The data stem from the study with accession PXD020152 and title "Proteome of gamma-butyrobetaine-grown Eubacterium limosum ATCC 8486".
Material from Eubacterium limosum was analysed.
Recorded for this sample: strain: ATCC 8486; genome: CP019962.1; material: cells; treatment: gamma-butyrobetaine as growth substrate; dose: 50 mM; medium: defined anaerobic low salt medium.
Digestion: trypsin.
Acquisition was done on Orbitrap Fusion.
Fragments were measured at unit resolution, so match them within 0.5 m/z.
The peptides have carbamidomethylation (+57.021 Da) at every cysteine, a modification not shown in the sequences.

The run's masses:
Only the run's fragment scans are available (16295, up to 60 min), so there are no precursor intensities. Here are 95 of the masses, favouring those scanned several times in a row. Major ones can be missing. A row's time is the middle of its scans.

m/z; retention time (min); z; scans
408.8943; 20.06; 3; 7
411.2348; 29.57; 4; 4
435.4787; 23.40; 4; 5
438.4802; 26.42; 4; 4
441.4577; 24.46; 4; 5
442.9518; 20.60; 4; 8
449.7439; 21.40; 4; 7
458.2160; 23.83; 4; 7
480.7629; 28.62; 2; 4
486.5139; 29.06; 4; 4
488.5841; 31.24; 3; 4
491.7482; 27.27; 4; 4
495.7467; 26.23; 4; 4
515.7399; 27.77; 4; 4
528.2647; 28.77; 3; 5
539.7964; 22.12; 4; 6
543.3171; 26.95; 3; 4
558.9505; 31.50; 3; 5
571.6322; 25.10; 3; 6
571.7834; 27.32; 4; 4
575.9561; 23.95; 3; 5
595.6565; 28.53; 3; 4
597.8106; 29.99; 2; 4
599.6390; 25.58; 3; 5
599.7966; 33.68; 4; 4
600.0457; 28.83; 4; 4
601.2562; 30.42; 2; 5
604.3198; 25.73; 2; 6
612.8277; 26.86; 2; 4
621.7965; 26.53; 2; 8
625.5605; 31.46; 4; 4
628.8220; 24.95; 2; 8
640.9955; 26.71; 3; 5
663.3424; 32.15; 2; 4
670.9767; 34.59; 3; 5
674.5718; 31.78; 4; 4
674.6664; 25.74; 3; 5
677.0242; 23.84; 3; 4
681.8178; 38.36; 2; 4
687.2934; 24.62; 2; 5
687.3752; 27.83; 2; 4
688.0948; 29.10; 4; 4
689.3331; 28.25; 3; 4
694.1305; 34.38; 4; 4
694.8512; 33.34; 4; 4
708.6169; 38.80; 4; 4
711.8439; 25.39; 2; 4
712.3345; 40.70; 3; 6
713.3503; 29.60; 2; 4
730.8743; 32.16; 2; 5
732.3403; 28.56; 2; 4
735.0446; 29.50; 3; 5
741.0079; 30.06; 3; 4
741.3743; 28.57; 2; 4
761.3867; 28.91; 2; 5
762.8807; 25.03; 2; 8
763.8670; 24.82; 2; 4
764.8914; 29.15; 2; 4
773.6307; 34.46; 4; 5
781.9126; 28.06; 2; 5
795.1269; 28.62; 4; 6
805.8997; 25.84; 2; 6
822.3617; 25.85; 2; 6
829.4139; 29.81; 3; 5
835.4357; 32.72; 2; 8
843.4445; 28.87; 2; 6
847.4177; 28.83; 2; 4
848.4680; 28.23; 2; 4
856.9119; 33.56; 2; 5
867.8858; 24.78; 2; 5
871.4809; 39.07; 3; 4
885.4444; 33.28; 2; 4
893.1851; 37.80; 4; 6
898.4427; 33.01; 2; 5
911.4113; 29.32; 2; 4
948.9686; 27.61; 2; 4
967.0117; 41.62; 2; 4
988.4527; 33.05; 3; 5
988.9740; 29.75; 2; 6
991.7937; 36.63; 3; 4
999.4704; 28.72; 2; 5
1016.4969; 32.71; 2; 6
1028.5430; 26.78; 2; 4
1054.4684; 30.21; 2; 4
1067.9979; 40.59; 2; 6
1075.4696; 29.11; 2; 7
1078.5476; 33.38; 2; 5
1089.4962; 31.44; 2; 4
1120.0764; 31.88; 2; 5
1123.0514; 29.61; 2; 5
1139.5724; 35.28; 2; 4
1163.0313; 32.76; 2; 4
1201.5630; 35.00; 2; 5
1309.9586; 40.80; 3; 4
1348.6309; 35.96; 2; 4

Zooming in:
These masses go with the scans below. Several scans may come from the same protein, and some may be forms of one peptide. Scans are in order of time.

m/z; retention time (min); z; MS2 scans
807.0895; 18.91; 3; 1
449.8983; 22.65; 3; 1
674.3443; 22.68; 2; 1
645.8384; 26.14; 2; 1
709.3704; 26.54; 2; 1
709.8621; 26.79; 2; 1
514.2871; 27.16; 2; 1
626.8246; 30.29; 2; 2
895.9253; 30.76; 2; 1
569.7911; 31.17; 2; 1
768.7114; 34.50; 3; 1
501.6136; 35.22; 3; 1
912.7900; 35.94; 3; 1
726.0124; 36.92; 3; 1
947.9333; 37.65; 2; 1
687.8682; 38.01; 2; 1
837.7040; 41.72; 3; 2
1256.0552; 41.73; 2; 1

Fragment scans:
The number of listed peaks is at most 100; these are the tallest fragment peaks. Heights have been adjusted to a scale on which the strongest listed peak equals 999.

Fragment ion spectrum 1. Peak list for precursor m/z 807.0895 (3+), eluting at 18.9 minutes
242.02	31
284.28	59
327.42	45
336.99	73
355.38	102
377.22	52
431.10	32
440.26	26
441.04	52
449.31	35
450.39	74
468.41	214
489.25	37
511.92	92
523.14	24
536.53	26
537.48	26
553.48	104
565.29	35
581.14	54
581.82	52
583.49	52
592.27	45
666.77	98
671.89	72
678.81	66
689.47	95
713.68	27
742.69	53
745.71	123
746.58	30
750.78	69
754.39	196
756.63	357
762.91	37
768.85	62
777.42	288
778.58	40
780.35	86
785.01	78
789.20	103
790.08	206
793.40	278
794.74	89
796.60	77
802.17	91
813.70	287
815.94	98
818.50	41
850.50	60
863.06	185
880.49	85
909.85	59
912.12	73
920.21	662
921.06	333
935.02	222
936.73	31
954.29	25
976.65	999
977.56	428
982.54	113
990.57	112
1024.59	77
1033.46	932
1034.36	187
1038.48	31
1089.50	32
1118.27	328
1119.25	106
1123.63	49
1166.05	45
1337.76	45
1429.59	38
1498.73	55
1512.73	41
Proposed sequence: AIGIILNVDGDNSDLNELLQHR
P(correct): 99%
Identified fragments: 440.26 y3 | 553.48 y4 | 666.77 y5 | 511.92 y8++ | 813.70 y14++ | 863.06 y15++ | 920.21 y16++ | 976.65 y17++ | 1033.46 y18++ | 689.47 y18+++ | 1118.27 y20++ | 355.38 b4 | 468.41 b5 | 794.74 b8 | 990.57 b19++ | 450.39 b5-H2O | 777.42 y6-H2O or b8-NH3

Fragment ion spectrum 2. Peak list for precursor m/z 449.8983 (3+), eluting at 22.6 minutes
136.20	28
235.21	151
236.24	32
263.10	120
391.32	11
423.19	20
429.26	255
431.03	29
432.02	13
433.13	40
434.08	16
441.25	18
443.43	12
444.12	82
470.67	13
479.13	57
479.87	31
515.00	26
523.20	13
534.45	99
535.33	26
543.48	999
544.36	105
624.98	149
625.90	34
Proposed sequence: VYGAPHTGYINR
P(correct): 90%
Identified fragments: 431.03 y7++ | 479.13 y8++ | 515.00 y9++ | 543.48 y10++ | 624.98 y11++ | 263.10 b2 | 534.45 y10-H2O++ | 235.21 a2 | 444.12 p-H2O+++ | 136.20 imm. Y

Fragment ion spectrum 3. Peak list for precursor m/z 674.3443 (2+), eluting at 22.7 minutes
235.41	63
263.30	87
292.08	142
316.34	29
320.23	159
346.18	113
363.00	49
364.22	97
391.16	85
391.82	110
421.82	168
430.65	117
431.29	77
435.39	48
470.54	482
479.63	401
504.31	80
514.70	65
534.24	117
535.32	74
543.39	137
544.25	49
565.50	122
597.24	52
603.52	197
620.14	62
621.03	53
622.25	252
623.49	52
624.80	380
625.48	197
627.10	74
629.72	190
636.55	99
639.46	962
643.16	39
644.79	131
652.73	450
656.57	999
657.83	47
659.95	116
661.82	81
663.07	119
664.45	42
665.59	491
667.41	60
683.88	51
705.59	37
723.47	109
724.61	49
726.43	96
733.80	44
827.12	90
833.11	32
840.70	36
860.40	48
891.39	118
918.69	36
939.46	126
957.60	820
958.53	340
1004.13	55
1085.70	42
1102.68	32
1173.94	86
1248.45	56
The same neutral mass as scan 2, in a different charge state and at about the same time. Recurring here: that scan's b2, y8++, y10++ and y11++.
Proposed sequence: VYGAPHTGYINR
P(correct): 99%
Identified fragments: 565.50 y4 | 622.25 y5 | 723.47 y6 | 860.40 y7 | 957.60 y8 | 479.63 y8++ | 1085.70 y10 | 543.39 y10++ | 624.80 y11++ | 263.30 b2 | 320.23 b3 | 391.16 b4 | 625.48 b6 | 726.43 b7 | 705.59 y6-H2O | 421.82 y7-H2O++ | 235.41 a2 | 292.08 a3 | 470.54 y8-H2O++ or b5-H2O | 665.59 p-H2O++ | 724.61 y6 isotope | 958.53 y8 isotope

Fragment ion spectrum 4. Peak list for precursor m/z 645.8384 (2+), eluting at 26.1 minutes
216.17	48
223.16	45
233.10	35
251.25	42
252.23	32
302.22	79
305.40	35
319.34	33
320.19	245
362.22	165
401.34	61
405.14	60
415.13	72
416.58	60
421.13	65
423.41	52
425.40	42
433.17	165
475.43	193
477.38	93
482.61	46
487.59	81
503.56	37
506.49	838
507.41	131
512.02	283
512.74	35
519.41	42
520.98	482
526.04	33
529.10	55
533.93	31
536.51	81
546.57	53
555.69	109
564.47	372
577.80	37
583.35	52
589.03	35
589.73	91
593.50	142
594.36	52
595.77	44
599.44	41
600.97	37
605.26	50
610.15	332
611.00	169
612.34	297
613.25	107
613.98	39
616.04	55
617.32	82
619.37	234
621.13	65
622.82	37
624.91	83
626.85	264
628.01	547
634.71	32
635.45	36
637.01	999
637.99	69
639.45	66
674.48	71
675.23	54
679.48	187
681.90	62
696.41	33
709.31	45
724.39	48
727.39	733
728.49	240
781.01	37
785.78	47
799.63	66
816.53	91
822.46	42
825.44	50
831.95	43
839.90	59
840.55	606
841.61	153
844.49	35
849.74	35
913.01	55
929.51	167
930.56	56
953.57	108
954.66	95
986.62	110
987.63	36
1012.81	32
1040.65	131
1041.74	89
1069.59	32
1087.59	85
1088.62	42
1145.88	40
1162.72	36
Proposed sequence: YSSLIDHLGTGK
P(correct): 99%
Identified fragments: 305.40 y3 | 362.22 y4 | 475.43 y5 | 612.34 y6 | 727.39 y7 | 840.55 y8 | 953.57 y9 | 477.38 y9++ | 1040.65 y10 | 520.98 y10++ | 251.25 b2 | 564.47 b5 | 679.48 b6 | 816.53 b7 | 929.51 b8 | 986.62 b9 | 1087.59 b10 | 822.46 y8-H2O | 512.02 y10-H2O++ | 233.10 b2-H2O | 320.19 b3-H2O | 433.17 b4-H2O | 1069.59 b10-H2O | 223.16 a2 | 536.51 a5 | 637.01 p-H2O++ | 613.25 y6 isotope | 728.49 y7 isotope | 841.61 y8 isotope | 930.56 b8 isotope | 987.63 b9 isotope | 1041.74 y10 isotope | 1088.62 b10 isotope

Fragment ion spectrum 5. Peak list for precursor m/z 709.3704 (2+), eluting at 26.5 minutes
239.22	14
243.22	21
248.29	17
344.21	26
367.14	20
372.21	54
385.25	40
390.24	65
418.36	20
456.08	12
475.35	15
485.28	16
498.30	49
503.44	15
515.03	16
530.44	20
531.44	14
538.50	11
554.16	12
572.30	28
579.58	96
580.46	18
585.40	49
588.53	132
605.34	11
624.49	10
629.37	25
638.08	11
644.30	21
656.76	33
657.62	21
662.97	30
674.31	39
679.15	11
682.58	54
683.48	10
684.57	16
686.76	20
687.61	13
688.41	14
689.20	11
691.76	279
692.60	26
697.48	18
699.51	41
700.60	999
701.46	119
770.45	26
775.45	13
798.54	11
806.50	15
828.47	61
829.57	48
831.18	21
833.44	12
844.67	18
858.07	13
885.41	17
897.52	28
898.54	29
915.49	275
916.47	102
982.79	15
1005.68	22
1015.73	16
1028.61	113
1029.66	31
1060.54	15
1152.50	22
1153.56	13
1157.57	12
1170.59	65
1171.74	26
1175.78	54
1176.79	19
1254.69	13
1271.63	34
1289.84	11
Proposed sequence: ELFLSENSIHTK
P(correct): 99%
Identified fragments: 385.25 y3 | 498.30 y4 | 585.40 y5 | 699.51 y6 | 828.47 y7 | 915.49 y8 | 1028.61 y9 | 1175.78 y10 | 588.53 y10++ | 243.22 b2 | 390.24 b3 | 1170.59 b10 | 1271.63 b11 | 897.52 y8-H2O | 898.54 y8-NH3 | 579.58 y10-H2O++ | 372.21 b3-H2O | 572.30 b5-H2O | 700.60 p-H2O++ | 916.47 y8 isotope | 1029.66 y9 isotope | 1171.74 b10 isotope | 1176.79 y10 isotope

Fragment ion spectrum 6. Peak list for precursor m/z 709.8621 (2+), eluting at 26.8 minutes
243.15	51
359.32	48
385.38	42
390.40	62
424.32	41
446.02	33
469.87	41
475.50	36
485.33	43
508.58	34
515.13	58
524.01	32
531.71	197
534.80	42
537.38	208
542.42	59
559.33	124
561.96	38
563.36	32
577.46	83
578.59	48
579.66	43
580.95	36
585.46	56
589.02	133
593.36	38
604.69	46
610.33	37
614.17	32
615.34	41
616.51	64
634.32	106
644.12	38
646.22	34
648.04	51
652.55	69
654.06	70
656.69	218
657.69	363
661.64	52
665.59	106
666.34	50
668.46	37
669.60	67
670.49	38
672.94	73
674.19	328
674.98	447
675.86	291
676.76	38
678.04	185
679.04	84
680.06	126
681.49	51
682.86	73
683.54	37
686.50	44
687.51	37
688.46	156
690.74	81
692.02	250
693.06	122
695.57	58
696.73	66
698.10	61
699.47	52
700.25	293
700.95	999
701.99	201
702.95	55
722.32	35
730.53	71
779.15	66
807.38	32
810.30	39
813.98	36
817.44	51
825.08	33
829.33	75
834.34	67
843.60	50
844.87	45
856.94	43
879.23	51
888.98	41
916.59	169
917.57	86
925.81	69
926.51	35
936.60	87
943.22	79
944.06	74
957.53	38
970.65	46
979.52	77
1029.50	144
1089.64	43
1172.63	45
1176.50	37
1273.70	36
Compared with scan 5, the neutral mass is about 0.98 Da heavier. Shared peaks include scan 5's b2, y3, y5 and y10++.
Proposed sequence: ELFLSEN(+0.98)SIHTK
P(correct): 95%
Identified fragments: 385.38 y3 | 585.46 y5 | 700.25 y6 | 829.33 y7 | 916.59 y8 | 1029.50 y9 | 1176.50 y10 | 589.02 y10++ | 243.15 b2 | 834.34 b7 | 485.33 b4-H2O | 817.44 b7-NH3 | 700.95 p-H2O++ | 917.57 y8 isotope

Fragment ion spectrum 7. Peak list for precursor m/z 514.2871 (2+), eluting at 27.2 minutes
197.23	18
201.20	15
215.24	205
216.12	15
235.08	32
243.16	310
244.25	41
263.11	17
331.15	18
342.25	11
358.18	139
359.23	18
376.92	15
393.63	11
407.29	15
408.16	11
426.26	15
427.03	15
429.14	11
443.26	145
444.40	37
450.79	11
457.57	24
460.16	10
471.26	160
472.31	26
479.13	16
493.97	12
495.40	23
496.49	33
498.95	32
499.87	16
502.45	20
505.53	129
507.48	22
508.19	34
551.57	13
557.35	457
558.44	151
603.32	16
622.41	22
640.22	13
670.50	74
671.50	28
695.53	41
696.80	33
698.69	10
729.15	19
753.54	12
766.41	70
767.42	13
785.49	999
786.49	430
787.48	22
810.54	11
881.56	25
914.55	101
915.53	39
Proposed sequence: IEDIPELAK
P(correct): 99%
Identified fragments: 557.35 y5 | 670.50 y6 | 785.49 y7 | 914.55 y8 | 243.16 b2 | 358.18 b3 | 471.26 b4 | 881.56 b8 | 215.24 a2 | 443.26 y4-NH3 or a4 | 505.53 p-H2O++ | 359.23 b3 isotope | 472.31 b4 isotope | 558.44 y5 isotope | 671.50 y6 isotope | 786.49 y7 isotope | 915.53 y8 isotope

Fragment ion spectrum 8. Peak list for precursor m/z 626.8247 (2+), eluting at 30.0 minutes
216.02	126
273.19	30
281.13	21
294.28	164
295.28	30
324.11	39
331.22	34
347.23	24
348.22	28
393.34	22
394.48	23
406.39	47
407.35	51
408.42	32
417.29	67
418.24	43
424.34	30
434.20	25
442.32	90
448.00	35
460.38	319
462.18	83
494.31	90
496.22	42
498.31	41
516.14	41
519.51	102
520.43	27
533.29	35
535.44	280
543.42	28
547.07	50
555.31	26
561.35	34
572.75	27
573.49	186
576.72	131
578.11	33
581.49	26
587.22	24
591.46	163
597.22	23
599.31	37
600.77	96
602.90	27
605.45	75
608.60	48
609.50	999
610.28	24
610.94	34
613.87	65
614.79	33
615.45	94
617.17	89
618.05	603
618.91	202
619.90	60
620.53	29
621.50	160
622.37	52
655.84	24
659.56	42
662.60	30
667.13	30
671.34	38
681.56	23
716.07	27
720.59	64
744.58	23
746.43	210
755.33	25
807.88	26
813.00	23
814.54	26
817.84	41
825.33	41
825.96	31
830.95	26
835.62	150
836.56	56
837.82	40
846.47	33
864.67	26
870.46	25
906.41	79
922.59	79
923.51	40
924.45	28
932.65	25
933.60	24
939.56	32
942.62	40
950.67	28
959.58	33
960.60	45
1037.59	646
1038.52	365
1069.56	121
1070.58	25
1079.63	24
Proposed sequence: TNN(+0.98)SDVTLIFK
P(correct): 98%
Identified fragments: 294.28 y2 | 407.35 y3 | 520.43 y4 | 621.50 y5 | 720.59 y6 | 835.62 y7 | 922.59 y8 | 462.18 y8++ | 1037.59 y9 | 519.51 y9++ | 576.72 y10++ | 331.22 b3 | 533.29 b5 | 846.47 b8 | 959.58 b9 | 618.05 p-H2O++ | 622.37 y5 isotope | 836.56 y7 isotope | 923.51 y8 isotope | 1038.52 y9 isotope

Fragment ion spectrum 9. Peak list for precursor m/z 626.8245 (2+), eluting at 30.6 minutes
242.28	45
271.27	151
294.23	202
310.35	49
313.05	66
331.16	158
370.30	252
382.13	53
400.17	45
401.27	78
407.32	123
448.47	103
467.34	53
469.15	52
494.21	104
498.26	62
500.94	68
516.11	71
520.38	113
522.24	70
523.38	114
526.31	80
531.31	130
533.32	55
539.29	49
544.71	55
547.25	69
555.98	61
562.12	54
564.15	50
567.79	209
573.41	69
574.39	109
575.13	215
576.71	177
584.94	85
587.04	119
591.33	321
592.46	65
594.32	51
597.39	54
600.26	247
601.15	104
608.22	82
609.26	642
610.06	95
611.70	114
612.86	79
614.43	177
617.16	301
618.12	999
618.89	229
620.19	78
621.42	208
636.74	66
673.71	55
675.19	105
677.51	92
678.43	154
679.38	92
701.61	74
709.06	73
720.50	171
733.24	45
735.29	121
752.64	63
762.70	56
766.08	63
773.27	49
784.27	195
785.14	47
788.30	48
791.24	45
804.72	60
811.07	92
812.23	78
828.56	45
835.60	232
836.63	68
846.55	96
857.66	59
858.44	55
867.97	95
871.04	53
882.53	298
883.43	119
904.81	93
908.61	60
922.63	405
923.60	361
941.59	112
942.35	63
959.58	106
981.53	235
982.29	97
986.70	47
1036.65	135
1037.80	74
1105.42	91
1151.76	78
The same precursor as scan 8. A modification may sit on another residue here, which would move the fragments between the two sites. Shared peaks include scan 8's b9, y2, y3, y4, y5, y6, y7 and y8.
Proposed sequence: TN(+0.98)NSDVTLIFK
P(correct): 80%
Runners-up: TNN(+0.98)SDVTLIFK (confidence 20%)
The site of the modification is ambiguous.
Identified fragments (first sequence): 294.23 y2 | 407.32 y3 | 520.38 y4 | 621.42 y5 | 720.50 y6 | 835.60 y7 | 922.63 y8 | 1036.65 y9 | 1151.76 y10 | 331.16 b3 | 533.32 b5 | 846.55 b8 | 959.58 b9 | 400.17 b4-H2O | 401.27 b4-NH3 | 516.11 b5-NH3 | 941.59 b9-H2O | 618.12 p-H2O++ | 836.63 y7 isotope | 1037.80 y9 isotope

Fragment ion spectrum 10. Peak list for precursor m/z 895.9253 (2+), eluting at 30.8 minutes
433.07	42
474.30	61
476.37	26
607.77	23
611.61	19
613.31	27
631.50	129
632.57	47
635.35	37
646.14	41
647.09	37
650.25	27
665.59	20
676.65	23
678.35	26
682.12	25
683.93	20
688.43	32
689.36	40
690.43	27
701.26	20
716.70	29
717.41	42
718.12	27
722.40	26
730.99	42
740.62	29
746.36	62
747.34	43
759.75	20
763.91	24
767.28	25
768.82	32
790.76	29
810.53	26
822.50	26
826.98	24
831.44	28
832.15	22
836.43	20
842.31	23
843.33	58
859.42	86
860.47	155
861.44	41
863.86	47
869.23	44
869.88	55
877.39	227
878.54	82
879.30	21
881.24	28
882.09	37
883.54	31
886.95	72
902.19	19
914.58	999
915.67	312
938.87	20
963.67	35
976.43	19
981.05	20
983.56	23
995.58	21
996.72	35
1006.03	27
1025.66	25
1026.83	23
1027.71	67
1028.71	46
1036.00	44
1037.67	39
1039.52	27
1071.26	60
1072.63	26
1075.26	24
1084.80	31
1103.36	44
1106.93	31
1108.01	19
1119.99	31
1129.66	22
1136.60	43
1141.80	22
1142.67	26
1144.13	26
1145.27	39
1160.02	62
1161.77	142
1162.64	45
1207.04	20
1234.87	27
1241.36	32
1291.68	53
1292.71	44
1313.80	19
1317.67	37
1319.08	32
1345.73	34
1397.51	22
Proposed sequence: EMNANM(+15.99)GIPETIDALR
P(correct): 45%
Runners-up: EMNSNMGIPETIDALR (confidence 30%); EM(+15.99)NANMGIPETIDALR (confidence 10%)
Identified fragments (first sequence): 474.30 y4 | 688.43 y6 | 914.58 y8 | 1027.71 y9 | 1345.73 y12 | 877.39 b8 | 1103.36 b10 | 1317.67 b12 | 689.36 b6-H2O | 746.36 b7-H2O | 859.42 b8-H2O | 860.47 b8-NH3 | 861.44 b8-NH3 isotope | 878.54 b8 isotope | 915.67 y8 isotope | 1028.71 y9 isotope

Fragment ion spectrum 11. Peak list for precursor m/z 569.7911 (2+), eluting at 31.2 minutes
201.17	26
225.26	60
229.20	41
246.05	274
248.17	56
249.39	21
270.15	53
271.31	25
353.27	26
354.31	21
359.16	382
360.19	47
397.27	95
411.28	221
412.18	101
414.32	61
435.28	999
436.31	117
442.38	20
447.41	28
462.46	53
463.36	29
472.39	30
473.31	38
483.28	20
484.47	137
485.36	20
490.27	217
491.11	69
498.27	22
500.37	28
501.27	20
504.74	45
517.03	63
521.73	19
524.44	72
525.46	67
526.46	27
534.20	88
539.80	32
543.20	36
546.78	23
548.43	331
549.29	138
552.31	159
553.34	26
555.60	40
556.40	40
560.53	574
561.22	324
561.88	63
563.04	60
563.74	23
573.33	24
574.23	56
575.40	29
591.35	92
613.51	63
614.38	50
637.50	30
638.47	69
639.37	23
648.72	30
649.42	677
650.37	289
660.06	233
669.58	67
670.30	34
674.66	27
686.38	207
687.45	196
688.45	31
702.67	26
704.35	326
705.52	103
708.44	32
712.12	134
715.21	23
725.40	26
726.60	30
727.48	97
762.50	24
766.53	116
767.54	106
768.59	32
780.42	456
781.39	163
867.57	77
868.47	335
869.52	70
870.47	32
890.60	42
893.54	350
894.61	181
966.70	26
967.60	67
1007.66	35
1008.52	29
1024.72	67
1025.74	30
Proposed sequence: MNLMTIPYR
P(correct): 99%
Identified fragments: 435.28 y3 | 548.43 y4 | 649.42 y5 | 780.42 y6 | 893.54 y7 | 1007.66 y8 | 246.05 b2 | 359.16 b3 | 490.27 b4 | 591.35 b5 | 704.35 b6 | 762.50 y6-H2O | 229.20 b2-NH3 | 473.31 b4-NH3 | 573.33 b5-H2O | 574.23 b5-NH3 | 686.38 b6-H2O | 560.53 p-H2O++ | 360.19 b3 isotope | 436.31 y3 isotope | 491.11 b4 isotope | 549.29 y4 isotope | 650.37 y5 isotope | 705.52 b6 isotope | 781.39 y6 isotope | 894.61 y7 isotope

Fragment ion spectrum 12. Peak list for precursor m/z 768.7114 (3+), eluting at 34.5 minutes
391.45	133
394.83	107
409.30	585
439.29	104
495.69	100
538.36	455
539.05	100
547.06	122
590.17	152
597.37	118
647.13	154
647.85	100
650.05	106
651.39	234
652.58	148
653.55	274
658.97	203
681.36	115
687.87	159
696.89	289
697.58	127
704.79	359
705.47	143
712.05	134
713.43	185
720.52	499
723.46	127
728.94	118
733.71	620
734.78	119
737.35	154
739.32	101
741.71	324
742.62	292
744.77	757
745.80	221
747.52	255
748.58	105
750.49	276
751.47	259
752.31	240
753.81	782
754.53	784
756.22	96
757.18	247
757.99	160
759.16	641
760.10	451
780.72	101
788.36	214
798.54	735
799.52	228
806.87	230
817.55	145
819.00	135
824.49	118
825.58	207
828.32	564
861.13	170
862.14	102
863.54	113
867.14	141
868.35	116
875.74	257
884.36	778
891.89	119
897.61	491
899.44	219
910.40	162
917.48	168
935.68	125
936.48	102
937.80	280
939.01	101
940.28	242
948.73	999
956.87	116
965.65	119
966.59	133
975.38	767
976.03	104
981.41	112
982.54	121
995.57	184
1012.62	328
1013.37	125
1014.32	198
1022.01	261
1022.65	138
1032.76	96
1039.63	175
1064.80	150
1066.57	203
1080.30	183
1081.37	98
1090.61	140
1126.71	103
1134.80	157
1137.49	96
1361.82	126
Proposed sequence: KVQPSFTFENNDVFLEFDK
P(correct): 99%
Identified fragments: 409.30 y3 | 538.36 y4 | 651.39 y5 | 798.54 y6 | 897.61 y7 | 1012.62 y8 | 1126.71 y9 | 759.16 y12++ | 975.38 y16++ | 394.83 b7++ | 935.68 b8 | 590.17 b10++ | 647.13 b11++ | 704.79 b12++ | 753.81 b13++ | 884.36 b15++ | 948.73 b16++ | 1022.01 b17++ | 995.57 y8-NH3 | 799.52 y6 isotope

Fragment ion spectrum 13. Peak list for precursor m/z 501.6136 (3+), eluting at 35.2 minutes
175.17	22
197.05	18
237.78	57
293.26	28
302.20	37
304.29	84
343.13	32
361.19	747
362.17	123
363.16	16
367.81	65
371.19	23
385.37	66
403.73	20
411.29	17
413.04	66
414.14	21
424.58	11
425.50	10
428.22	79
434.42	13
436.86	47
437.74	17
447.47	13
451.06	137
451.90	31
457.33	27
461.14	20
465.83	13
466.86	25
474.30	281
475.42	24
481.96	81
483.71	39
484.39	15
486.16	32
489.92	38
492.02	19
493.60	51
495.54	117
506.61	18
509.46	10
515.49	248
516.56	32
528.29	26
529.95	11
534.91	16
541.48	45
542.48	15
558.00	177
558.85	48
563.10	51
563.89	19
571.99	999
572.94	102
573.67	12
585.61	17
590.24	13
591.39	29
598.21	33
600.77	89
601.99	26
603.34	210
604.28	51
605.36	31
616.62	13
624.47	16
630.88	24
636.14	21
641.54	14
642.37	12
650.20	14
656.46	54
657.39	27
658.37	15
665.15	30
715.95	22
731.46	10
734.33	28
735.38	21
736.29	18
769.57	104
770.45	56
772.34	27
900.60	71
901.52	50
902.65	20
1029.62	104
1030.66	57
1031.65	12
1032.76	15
Proposed sequence: KSVLLDLMELGER
P(correct): 99%
Identified fragments: 175.17 y1 | 304.29 y2 | 361.19 y3 | 474.30 y4 | 603.34 y5 | 302.20 y5++ | 734.33 y6 | 367.81 y6++ | 481.96 y8++ | 541.48 b5 | 656.46 b6 | 769.57 b7 | 385.37 b7++ | 900.60 b8 | 451.06 b8++ | 1029.62 b9 | 515.49 b9++ | 571.99 b10++ | 600.77 b11++ | 457.33 y4-NH3 | 362.17 y3 isotope | 475.42 y4 isotope | 542.48 b5 isotope | 604.28 y5 isotope | 657.39 b6 isotope | 770.45 b7 isotope | 901.52 b8 isotope | 1030.66 b9 isotope

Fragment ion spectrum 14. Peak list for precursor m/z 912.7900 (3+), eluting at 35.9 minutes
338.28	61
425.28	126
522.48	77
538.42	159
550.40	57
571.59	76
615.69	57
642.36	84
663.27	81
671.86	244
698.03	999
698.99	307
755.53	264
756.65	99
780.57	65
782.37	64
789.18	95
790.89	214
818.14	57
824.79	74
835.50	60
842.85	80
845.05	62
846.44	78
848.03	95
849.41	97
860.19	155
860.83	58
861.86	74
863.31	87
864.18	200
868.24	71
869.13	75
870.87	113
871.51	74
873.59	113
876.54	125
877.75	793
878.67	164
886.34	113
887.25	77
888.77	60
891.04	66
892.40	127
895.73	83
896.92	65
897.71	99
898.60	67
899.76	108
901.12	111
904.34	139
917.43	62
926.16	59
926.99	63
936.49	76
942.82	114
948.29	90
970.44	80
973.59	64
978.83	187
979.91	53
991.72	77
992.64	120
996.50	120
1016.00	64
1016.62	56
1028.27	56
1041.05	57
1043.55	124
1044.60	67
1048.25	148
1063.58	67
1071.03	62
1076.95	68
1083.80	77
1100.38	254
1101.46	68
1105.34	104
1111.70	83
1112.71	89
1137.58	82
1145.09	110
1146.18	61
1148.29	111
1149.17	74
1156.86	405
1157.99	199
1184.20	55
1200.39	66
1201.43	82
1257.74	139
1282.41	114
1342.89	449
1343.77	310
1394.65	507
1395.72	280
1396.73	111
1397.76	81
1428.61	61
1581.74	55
Proposed sequence: KLSELALCAGLGEPWDSEEILSYR
P(correct): 99%
Identified fragments: 338.28 y2 | 425.28 y3 | 538.42 y4 | 780.57 y6 | 996.50 y8 | 1111.70 y9 | 1394.65 y11 | 698.03 y11++ | 790.89 y13++ | 991.72 y17++ | 1048.25 y18++ | 1083.80 y19++ | 571.59 b5 | 642.36 b6 | 755.53 b7 | 522.48 b10++ | 1342.89 b13 | 671.86 b13++ | 870.87 b16++ | 1100.38 b20++ | 1200.39 b22++ | 1043.55 b10 or b19++ | 1156.86 b21++ or b11 | 756.65 b7 isotope | 1343.77 b13 isotope | 1395.72 y11 isotope

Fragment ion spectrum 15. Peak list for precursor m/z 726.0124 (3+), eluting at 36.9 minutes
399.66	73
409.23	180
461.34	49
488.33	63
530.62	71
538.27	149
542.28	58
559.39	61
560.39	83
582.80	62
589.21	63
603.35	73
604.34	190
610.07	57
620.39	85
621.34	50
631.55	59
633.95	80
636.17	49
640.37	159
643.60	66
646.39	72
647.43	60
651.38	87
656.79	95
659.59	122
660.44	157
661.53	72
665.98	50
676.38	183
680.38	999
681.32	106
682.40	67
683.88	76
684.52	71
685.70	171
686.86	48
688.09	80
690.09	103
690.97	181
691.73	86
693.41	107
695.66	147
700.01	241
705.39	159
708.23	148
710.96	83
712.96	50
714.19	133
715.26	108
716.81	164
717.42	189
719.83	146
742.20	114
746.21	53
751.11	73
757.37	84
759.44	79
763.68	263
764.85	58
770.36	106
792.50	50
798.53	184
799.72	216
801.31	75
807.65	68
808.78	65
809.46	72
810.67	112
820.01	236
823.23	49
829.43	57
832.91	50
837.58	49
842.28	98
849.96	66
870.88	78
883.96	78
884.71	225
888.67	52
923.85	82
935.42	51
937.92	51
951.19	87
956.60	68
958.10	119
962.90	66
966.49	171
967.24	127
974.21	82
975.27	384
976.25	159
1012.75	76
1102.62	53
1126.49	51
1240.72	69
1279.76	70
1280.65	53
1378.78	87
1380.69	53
Relative to scan 12, the neutral mass is about 128.10 Da lighter. Recurring here: that scan's y3, y4, y5, y6, y8, y9 and y16++. Shifted by that mass, divided by the ion's charge: that scan's b8 to 807.65 (b7 here), b12++ to 640.37 (b11++ here), b13++ to 690.09 (b12++ here), b15++ to 820.01 (b14++ here), b16++ to 884.71 (b15++ here).
Proposed sequence: VQPSFTFENNDVFLEFDK
P(correct): 99%
Identified fragments: 409.23 y3 | 538.27 y4 | 651.38 y5 | 798.53 y6 | 1012.75 y8 | 1126.49 y9 | 1240.72 y10 | 685.70 y11++ | 809.46 y13++ | 975.27 y16++ | 559.39 b5 | 660.44 b6 | 807.65 b7 | 1279.76 b11 | 640.37 b11++ | 1378.78 b12 | 690.09 b12++ | 763.68 b13++ | 820.01 b14++ | 884.71 b15++ | 958.10 b16++ | 542.28 b5-NH3 | 661.53 b6 isotope | 1280.65 b11 isotope

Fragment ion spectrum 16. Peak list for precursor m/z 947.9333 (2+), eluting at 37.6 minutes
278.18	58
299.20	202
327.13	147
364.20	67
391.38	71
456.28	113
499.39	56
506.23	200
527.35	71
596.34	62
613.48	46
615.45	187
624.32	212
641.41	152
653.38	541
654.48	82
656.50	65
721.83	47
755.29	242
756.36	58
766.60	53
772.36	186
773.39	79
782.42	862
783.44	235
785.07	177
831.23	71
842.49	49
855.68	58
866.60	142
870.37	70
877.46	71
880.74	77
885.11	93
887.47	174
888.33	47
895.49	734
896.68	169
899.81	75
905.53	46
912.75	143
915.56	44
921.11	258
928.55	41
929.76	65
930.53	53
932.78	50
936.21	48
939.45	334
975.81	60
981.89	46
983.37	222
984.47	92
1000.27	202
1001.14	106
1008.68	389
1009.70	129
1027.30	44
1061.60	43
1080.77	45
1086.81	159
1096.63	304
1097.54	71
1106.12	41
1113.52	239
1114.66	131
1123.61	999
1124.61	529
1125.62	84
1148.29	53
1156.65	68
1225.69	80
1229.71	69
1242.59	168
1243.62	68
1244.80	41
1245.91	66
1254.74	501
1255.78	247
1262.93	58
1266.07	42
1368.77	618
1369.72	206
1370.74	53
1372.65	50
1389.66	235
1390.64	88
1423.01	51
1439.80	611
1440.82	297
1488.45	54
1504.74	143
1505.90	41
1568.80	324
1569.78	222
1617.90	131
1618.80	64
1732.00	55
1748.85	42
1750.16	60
Proposed sequence: YYEANMDLLEFDIMK
P(correct): 99%
Identified fragments: 278.18 y2 | 391.38 y3 | 506.23 y4 | 653.38 y5 | 782.42 y6 | 895.49 y7 | 1008.68 y8 | 1123.61 y9 | 1254.74 y10 | 1368.77 y11 | 1439.80 y12 | 1568.80 y13 | 785.07 y13++ | 866.60 y14++ | 327.13 b2 | 456.28 b3 | 527.35 b4 | 641.41 b5 | 772.36 b6 | 887.47 b7 | 1113.52 b9 | 1242.59 b10 | 1389.66 b11 | 1504.74 b12 | 1617.90 b13 | 1748.85 b14 | 877.46 y7-H2O | 624.32 b5-NH3 | 755.29 b6-NH3 | 870.37 b7-NH3 | 983.37 b8-NH3 | 1372.65 b11-NH3 | 299.20 a2 | 499.39 a4 | 654.48 y5 isotope | 756.36 b6-NH3 isotope | 773.39 b6 isotope | 783.44 y6 isotope | 888.33 b7 isotope | 896.68 y7 isotope | 984.47 b8-NH3 isotope | 1009.70 y8 isotope | 1114.66 b9 isotope | 1124.61 y9 isotope | 1243.62 b10 isotope | 1255.78 y10 isotope | 1369.72 y11 isotope | 1390.64 b11 isotope | 1440.82 y12 isotope | 1505.90 b12 isotope | 1569.78 y13 isotope | 1618.80 b13 isotope

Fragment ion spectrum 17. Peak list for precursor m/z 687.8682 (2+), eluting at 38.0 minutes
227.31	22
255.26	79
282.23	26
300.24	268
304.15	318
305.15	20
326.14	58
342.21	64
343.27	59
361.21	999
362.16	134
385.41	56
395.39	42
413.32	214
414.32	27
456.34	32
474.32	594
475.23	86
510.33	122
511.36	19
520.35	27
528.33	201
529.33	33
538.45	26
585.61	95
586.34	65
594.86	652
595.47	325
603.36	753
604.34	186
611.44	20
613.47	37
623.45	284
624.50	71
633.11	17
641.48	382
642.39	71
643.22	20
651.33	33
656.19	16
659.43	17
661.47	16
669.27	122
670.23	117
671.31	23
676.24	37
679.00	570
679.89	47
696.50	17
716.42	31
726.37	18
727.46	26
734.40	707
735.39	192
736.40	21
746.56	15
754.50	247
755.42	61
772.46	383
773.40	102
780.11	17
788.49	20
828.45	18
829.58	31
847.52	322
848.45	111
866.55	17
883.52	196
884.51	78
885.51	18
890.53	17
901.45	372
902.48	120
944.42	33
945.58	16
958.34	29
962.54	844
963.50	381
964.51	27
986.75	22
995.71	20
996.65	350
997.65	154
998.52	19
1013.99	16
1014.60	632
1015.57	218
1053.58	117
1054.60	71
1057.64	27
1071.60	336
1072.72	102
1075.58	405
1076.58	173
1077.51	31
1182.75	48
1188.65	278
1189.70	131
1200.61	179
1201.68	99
Against scan 13, the neutral mass is about 128.10 Da lighter. The peaks in common include scan 13's y2, y3, y4, y5 and y6. Moved by the same mass: scan 13's b5 to 413.32 (b4 here), b6 to 528.33 (b5 here), b7 to 641.48 (b6 here), b8 to 772.46 (b7 here), b9 to 901.45 (b8 here).
Proposed sequence: SVLLDLMELGER
P(correct): 99%
Identified fragments: 304.15 y2 | 361.21 y3 | 474.32 y4 | 603.36 y5 | 734.40 y6 | 847.52 y7 | 962.54 y8 | 1075.58 y9 | 538.45 y9++ | 1188.65 y10 | 594.86 y10++ | 300.24 b3 | 413.32 b4 | 528.33 b5 | 641.48 b6 | 772.46 b7 | 901.45 b8 | 1014.60 b9 | 1071.60 b10 | 1200.61 b11 | 456.34 y4-H2O | 586.34 y5-NH3 | 716.42 y6-H2O | 944.42 y8-H2O | 1057.64 y9-H2O | 282.23 b3-H2O | 395.39 b4-H2O | 510.33 b5-H2O | 623.45 b6-H2O | 754.50 b7-H2O | 883.52 b8-H2O | 1053.58 b10-H2O | 1182.75 b11-H2O | 385.41 a4 | 613.47 a6 | 679.00 p-H2O++ | 362.16 y3 isotope | 414.32 b4 isotope | 475.23 y4 isotope | 511.36 b5-H2O isotope | 529.33 b5 isotope | 604.34 y5 isotope | 624.50 b6-H2O isotope | 642.39 b6 isotope | 735.39 y6 isotope | 755.42 b7-H2O isotope | 773.40 b7 isotope | 848.45 y7 isotope | 884.51 b8-H2O isotope | 902.48 b8 isotope | 945.58 y8-H2O isotope | 963.50 y8 isotope | 1015.57 b9 isotope | 1054.60 b10-H2O isotope | 1072.72 b10 isotope | 1076.58 y9 isotope | 1189.70 y10 isotope | 1201.68 b11 isotope

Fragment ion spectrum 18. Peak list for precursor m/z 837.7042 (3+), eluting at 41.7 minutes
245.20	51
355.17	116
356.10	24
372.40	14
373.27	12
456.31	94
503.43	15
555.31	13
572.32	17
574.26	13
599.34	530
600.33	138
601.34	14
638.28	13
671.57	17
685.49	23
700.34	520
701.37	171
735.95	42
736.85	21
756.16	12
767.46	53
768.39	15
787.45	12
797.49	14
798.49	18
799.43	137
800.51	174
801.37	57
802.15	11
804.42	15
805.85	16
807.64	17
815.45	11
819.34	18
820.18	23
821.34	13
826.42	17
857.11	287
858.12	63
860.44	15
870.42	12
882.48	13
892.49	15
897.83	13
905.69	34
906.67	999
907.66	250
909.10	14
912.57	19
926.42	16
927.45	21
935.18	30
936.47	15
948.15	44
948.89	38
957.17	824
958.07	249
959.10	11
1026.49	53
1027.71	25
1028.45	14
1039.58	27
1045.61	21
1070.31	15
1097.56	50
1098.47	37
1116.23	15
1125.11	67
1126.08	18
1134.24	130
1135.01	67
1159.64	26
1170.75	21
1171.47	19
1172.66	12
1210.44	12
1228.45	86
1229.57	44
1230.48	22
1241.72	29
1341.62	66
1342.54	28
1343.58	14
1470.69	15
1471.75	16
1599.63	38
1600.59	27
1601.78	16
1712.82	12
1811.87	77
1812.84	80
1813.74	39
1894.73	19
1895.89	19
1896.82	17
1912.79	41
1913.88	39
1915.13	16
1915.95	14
Proposed sequence: IMDYDECVAMLEELVTPEQPE
P(correct): 99%
Identified fragments: 599.34 y5 | 700.34 y6 | 799.43 y7 | 1170.75 y10 | 767.46 b6 | 927.45 b7 | 1026.49 b8 | 1097.56 b9 | 1228.45 b10 | 1341.62 b11 | 1470.69 b12 | 735.95 b12++ | 1599.63 b13 | 800.51 b13++ | 1712.82 b14 | 857.11 b14++ | 1811.87 b15 | 906.67 b15++ | 1912.79 b16 | 957.17 b16++ | 1134.24 b19++ | 355.17 y3-H2O | 948.15 b16-H2O++ | 356.10 y3-H2O isotope | 600.33 y5 isotope | 701.37 y6 isotope | 768.39 b6 isotope | 1098.47 b9 isotope | 1229.57 b10 isotope | 1342.54 b11 isotope | 1471.75 b12 isotope | 1600.59 b13 isotope | 1812.84 b15 isotope | 1913.88 b16 isotope

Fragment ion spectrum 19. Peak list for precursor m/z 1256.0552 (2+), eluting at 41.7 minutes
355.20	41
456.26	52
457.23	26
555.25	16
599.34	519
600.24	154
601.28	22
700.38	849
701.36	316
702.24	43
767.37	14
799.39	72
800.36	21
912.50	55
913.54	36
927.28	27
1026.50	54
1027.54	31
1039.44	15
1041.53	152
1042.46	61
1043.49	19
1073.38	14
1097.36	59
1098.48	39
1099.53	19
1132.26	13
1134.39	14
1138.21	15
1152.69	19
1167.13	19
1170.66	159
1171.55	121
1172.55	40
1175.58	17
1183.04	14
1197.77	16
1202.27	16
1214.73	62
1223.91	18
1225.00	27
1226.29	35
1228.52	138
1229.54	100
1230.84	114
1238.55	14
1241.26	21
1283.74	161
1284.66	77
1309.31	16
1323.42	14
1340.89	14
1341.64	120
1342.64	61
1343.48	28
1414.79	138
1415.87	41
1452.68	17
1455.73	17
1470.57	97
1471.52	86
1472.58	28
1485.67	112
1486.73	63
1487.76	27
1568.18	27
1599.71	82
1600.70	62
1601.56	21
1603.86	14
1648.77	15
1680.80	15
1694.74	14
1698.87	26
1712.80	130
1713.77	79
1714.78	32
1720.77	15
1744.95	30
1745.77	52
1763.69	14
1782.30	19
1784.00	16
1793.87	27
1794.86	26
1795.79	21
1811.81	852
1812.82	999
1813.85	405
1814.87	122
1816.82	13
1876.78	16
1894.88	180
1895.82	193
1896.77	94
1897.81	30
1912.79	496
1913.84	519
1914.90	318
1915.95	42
The same neutral mass as scan 18, in a different charge state and at about the same time. The peaks in common include scan 18's b13, b14, b15, b16, y5, y6, y7 and y10.
Proposed sequence: IMDYDECVAMLEELVTPEQPE
P(correct): 99%
Identified fragments: 599.34 y5 | 700.38 y6 | 799.39 y7 | 912.50 y8 | 1041.53 y9 | 1170.66 y10 | 1283.74 y11 | 1414.79 y12 | 1485.67 y13 | 1744.95 y15 | 767.37 b6 | 927.28 b7 | 1026.50 b8 | 1097.36 b9 | 1228.52 b10 | 1341.64 b11 | 1470.57 b12 | 1599.71 b13 | 1712.80 b14 | 1811.81 b15 | 1912.79 b16 | 355.20 y3-H2O | 1452.68 b12-H2O | 1694.74 b14-H2O | 1793.87 b15-H2O | 1894.88 b16-H2O | 600.24 y5 isotope | 701.36 y6 isotope | 800.36 y7 isotope | 913.54 y8 isotope | 1027.54 b8 isotope | 1042.46 y9 isotope | 1098.48 b9 isotope | 1171.55 y10 isotope | 1229.54 b10 isotope | 1284.66 y11 isotope | 1342.64 b11 isotope | 1415.87 y12 isotope | 1471.52 b12 isotope | 1486.73 y13 isotope | 1600.70 b13 isotope | 1713.77 b14 isotope | 1812.82 b15 isotope | 1895.82 b16-H2O isotope | 1913.84 b16 isotope

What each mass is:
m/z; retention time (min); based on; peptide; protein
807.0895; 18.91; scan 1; AIGIILNVDGDNSDLNELLQHR; glgD
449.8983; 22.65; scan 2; VYGAPHTGYINR; glgD
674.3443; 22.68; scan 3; VYGAPHTGYINR; glgD
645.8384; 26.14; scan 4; YSSLIDHLGTGK; glgD
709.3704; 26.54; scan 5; ELFLSENSIHTK; glgD
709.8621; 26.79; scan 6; ELFLSEN(+0.98)SIHTK; glgD
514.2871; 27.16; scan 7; IEDIPELAK; Alcohol dehydrogenase (A0AAC9QWA4)
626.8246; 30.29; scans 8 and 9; TNN(+0.98)SDVTLIFK; glgD
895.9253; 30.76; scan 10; EMNANM(+15.99)GIPETIDALR (only a guess); Alcohol dehydrogenase (A0AAC9QWA4), if the peptide is right
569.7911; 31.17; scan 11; MNLMTIPYR; Alcohol dehydrogenase (A0AAC9QWA4)
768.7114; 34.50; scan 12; KVQPSFTFENNDVFLEFDK; glgD
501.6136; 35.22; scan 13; KSVLLDLMELGER; glgD
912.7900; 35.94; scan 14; KLSELALCAGLGEPWDSEEILSYR; Alcohol dehydrogenase (A0AAC9QWA4)
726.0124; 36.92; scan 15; VQPSFTFENNDVFLEFDK; glgD
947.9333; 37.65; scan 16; YYEANMDLLEFDIMK; glgD
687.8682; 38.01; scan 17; SVLLDLMELGER; glgD
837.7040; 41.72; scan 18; IMDYDECVAMLEELVTPEQPE; Alcohol dehydrogenase (A0AAC9QWA4)
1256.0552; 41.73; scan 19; IMDYDECVAMLEELVTPEQPE; Alcohol dehydrogenase (A0AAC9QWA4)

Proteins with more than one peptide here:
- Scans 1, 2, 3, 4, 5, 6, 8, 9, 12, 13, 15, 16 and 17: 10 peptides of Glucose-1-phosphate adenylyltransferase subunit GlgD (glgD, A0AAC9QTD6). These scans cover residues 4-25, 62-73, 143-172, 198-210, 229-240 and 247-273 of its 370 residues.
- Scans 7, 11, 14, 18 and 19: 4 peptides of Alcohol dehydrogenase (B2M23_15170, A0AAC9QWA4). These scans cover residues 1-9, 316-339, 362-370 and 385-405 of its 405 residues. Scan 10 may belong here too.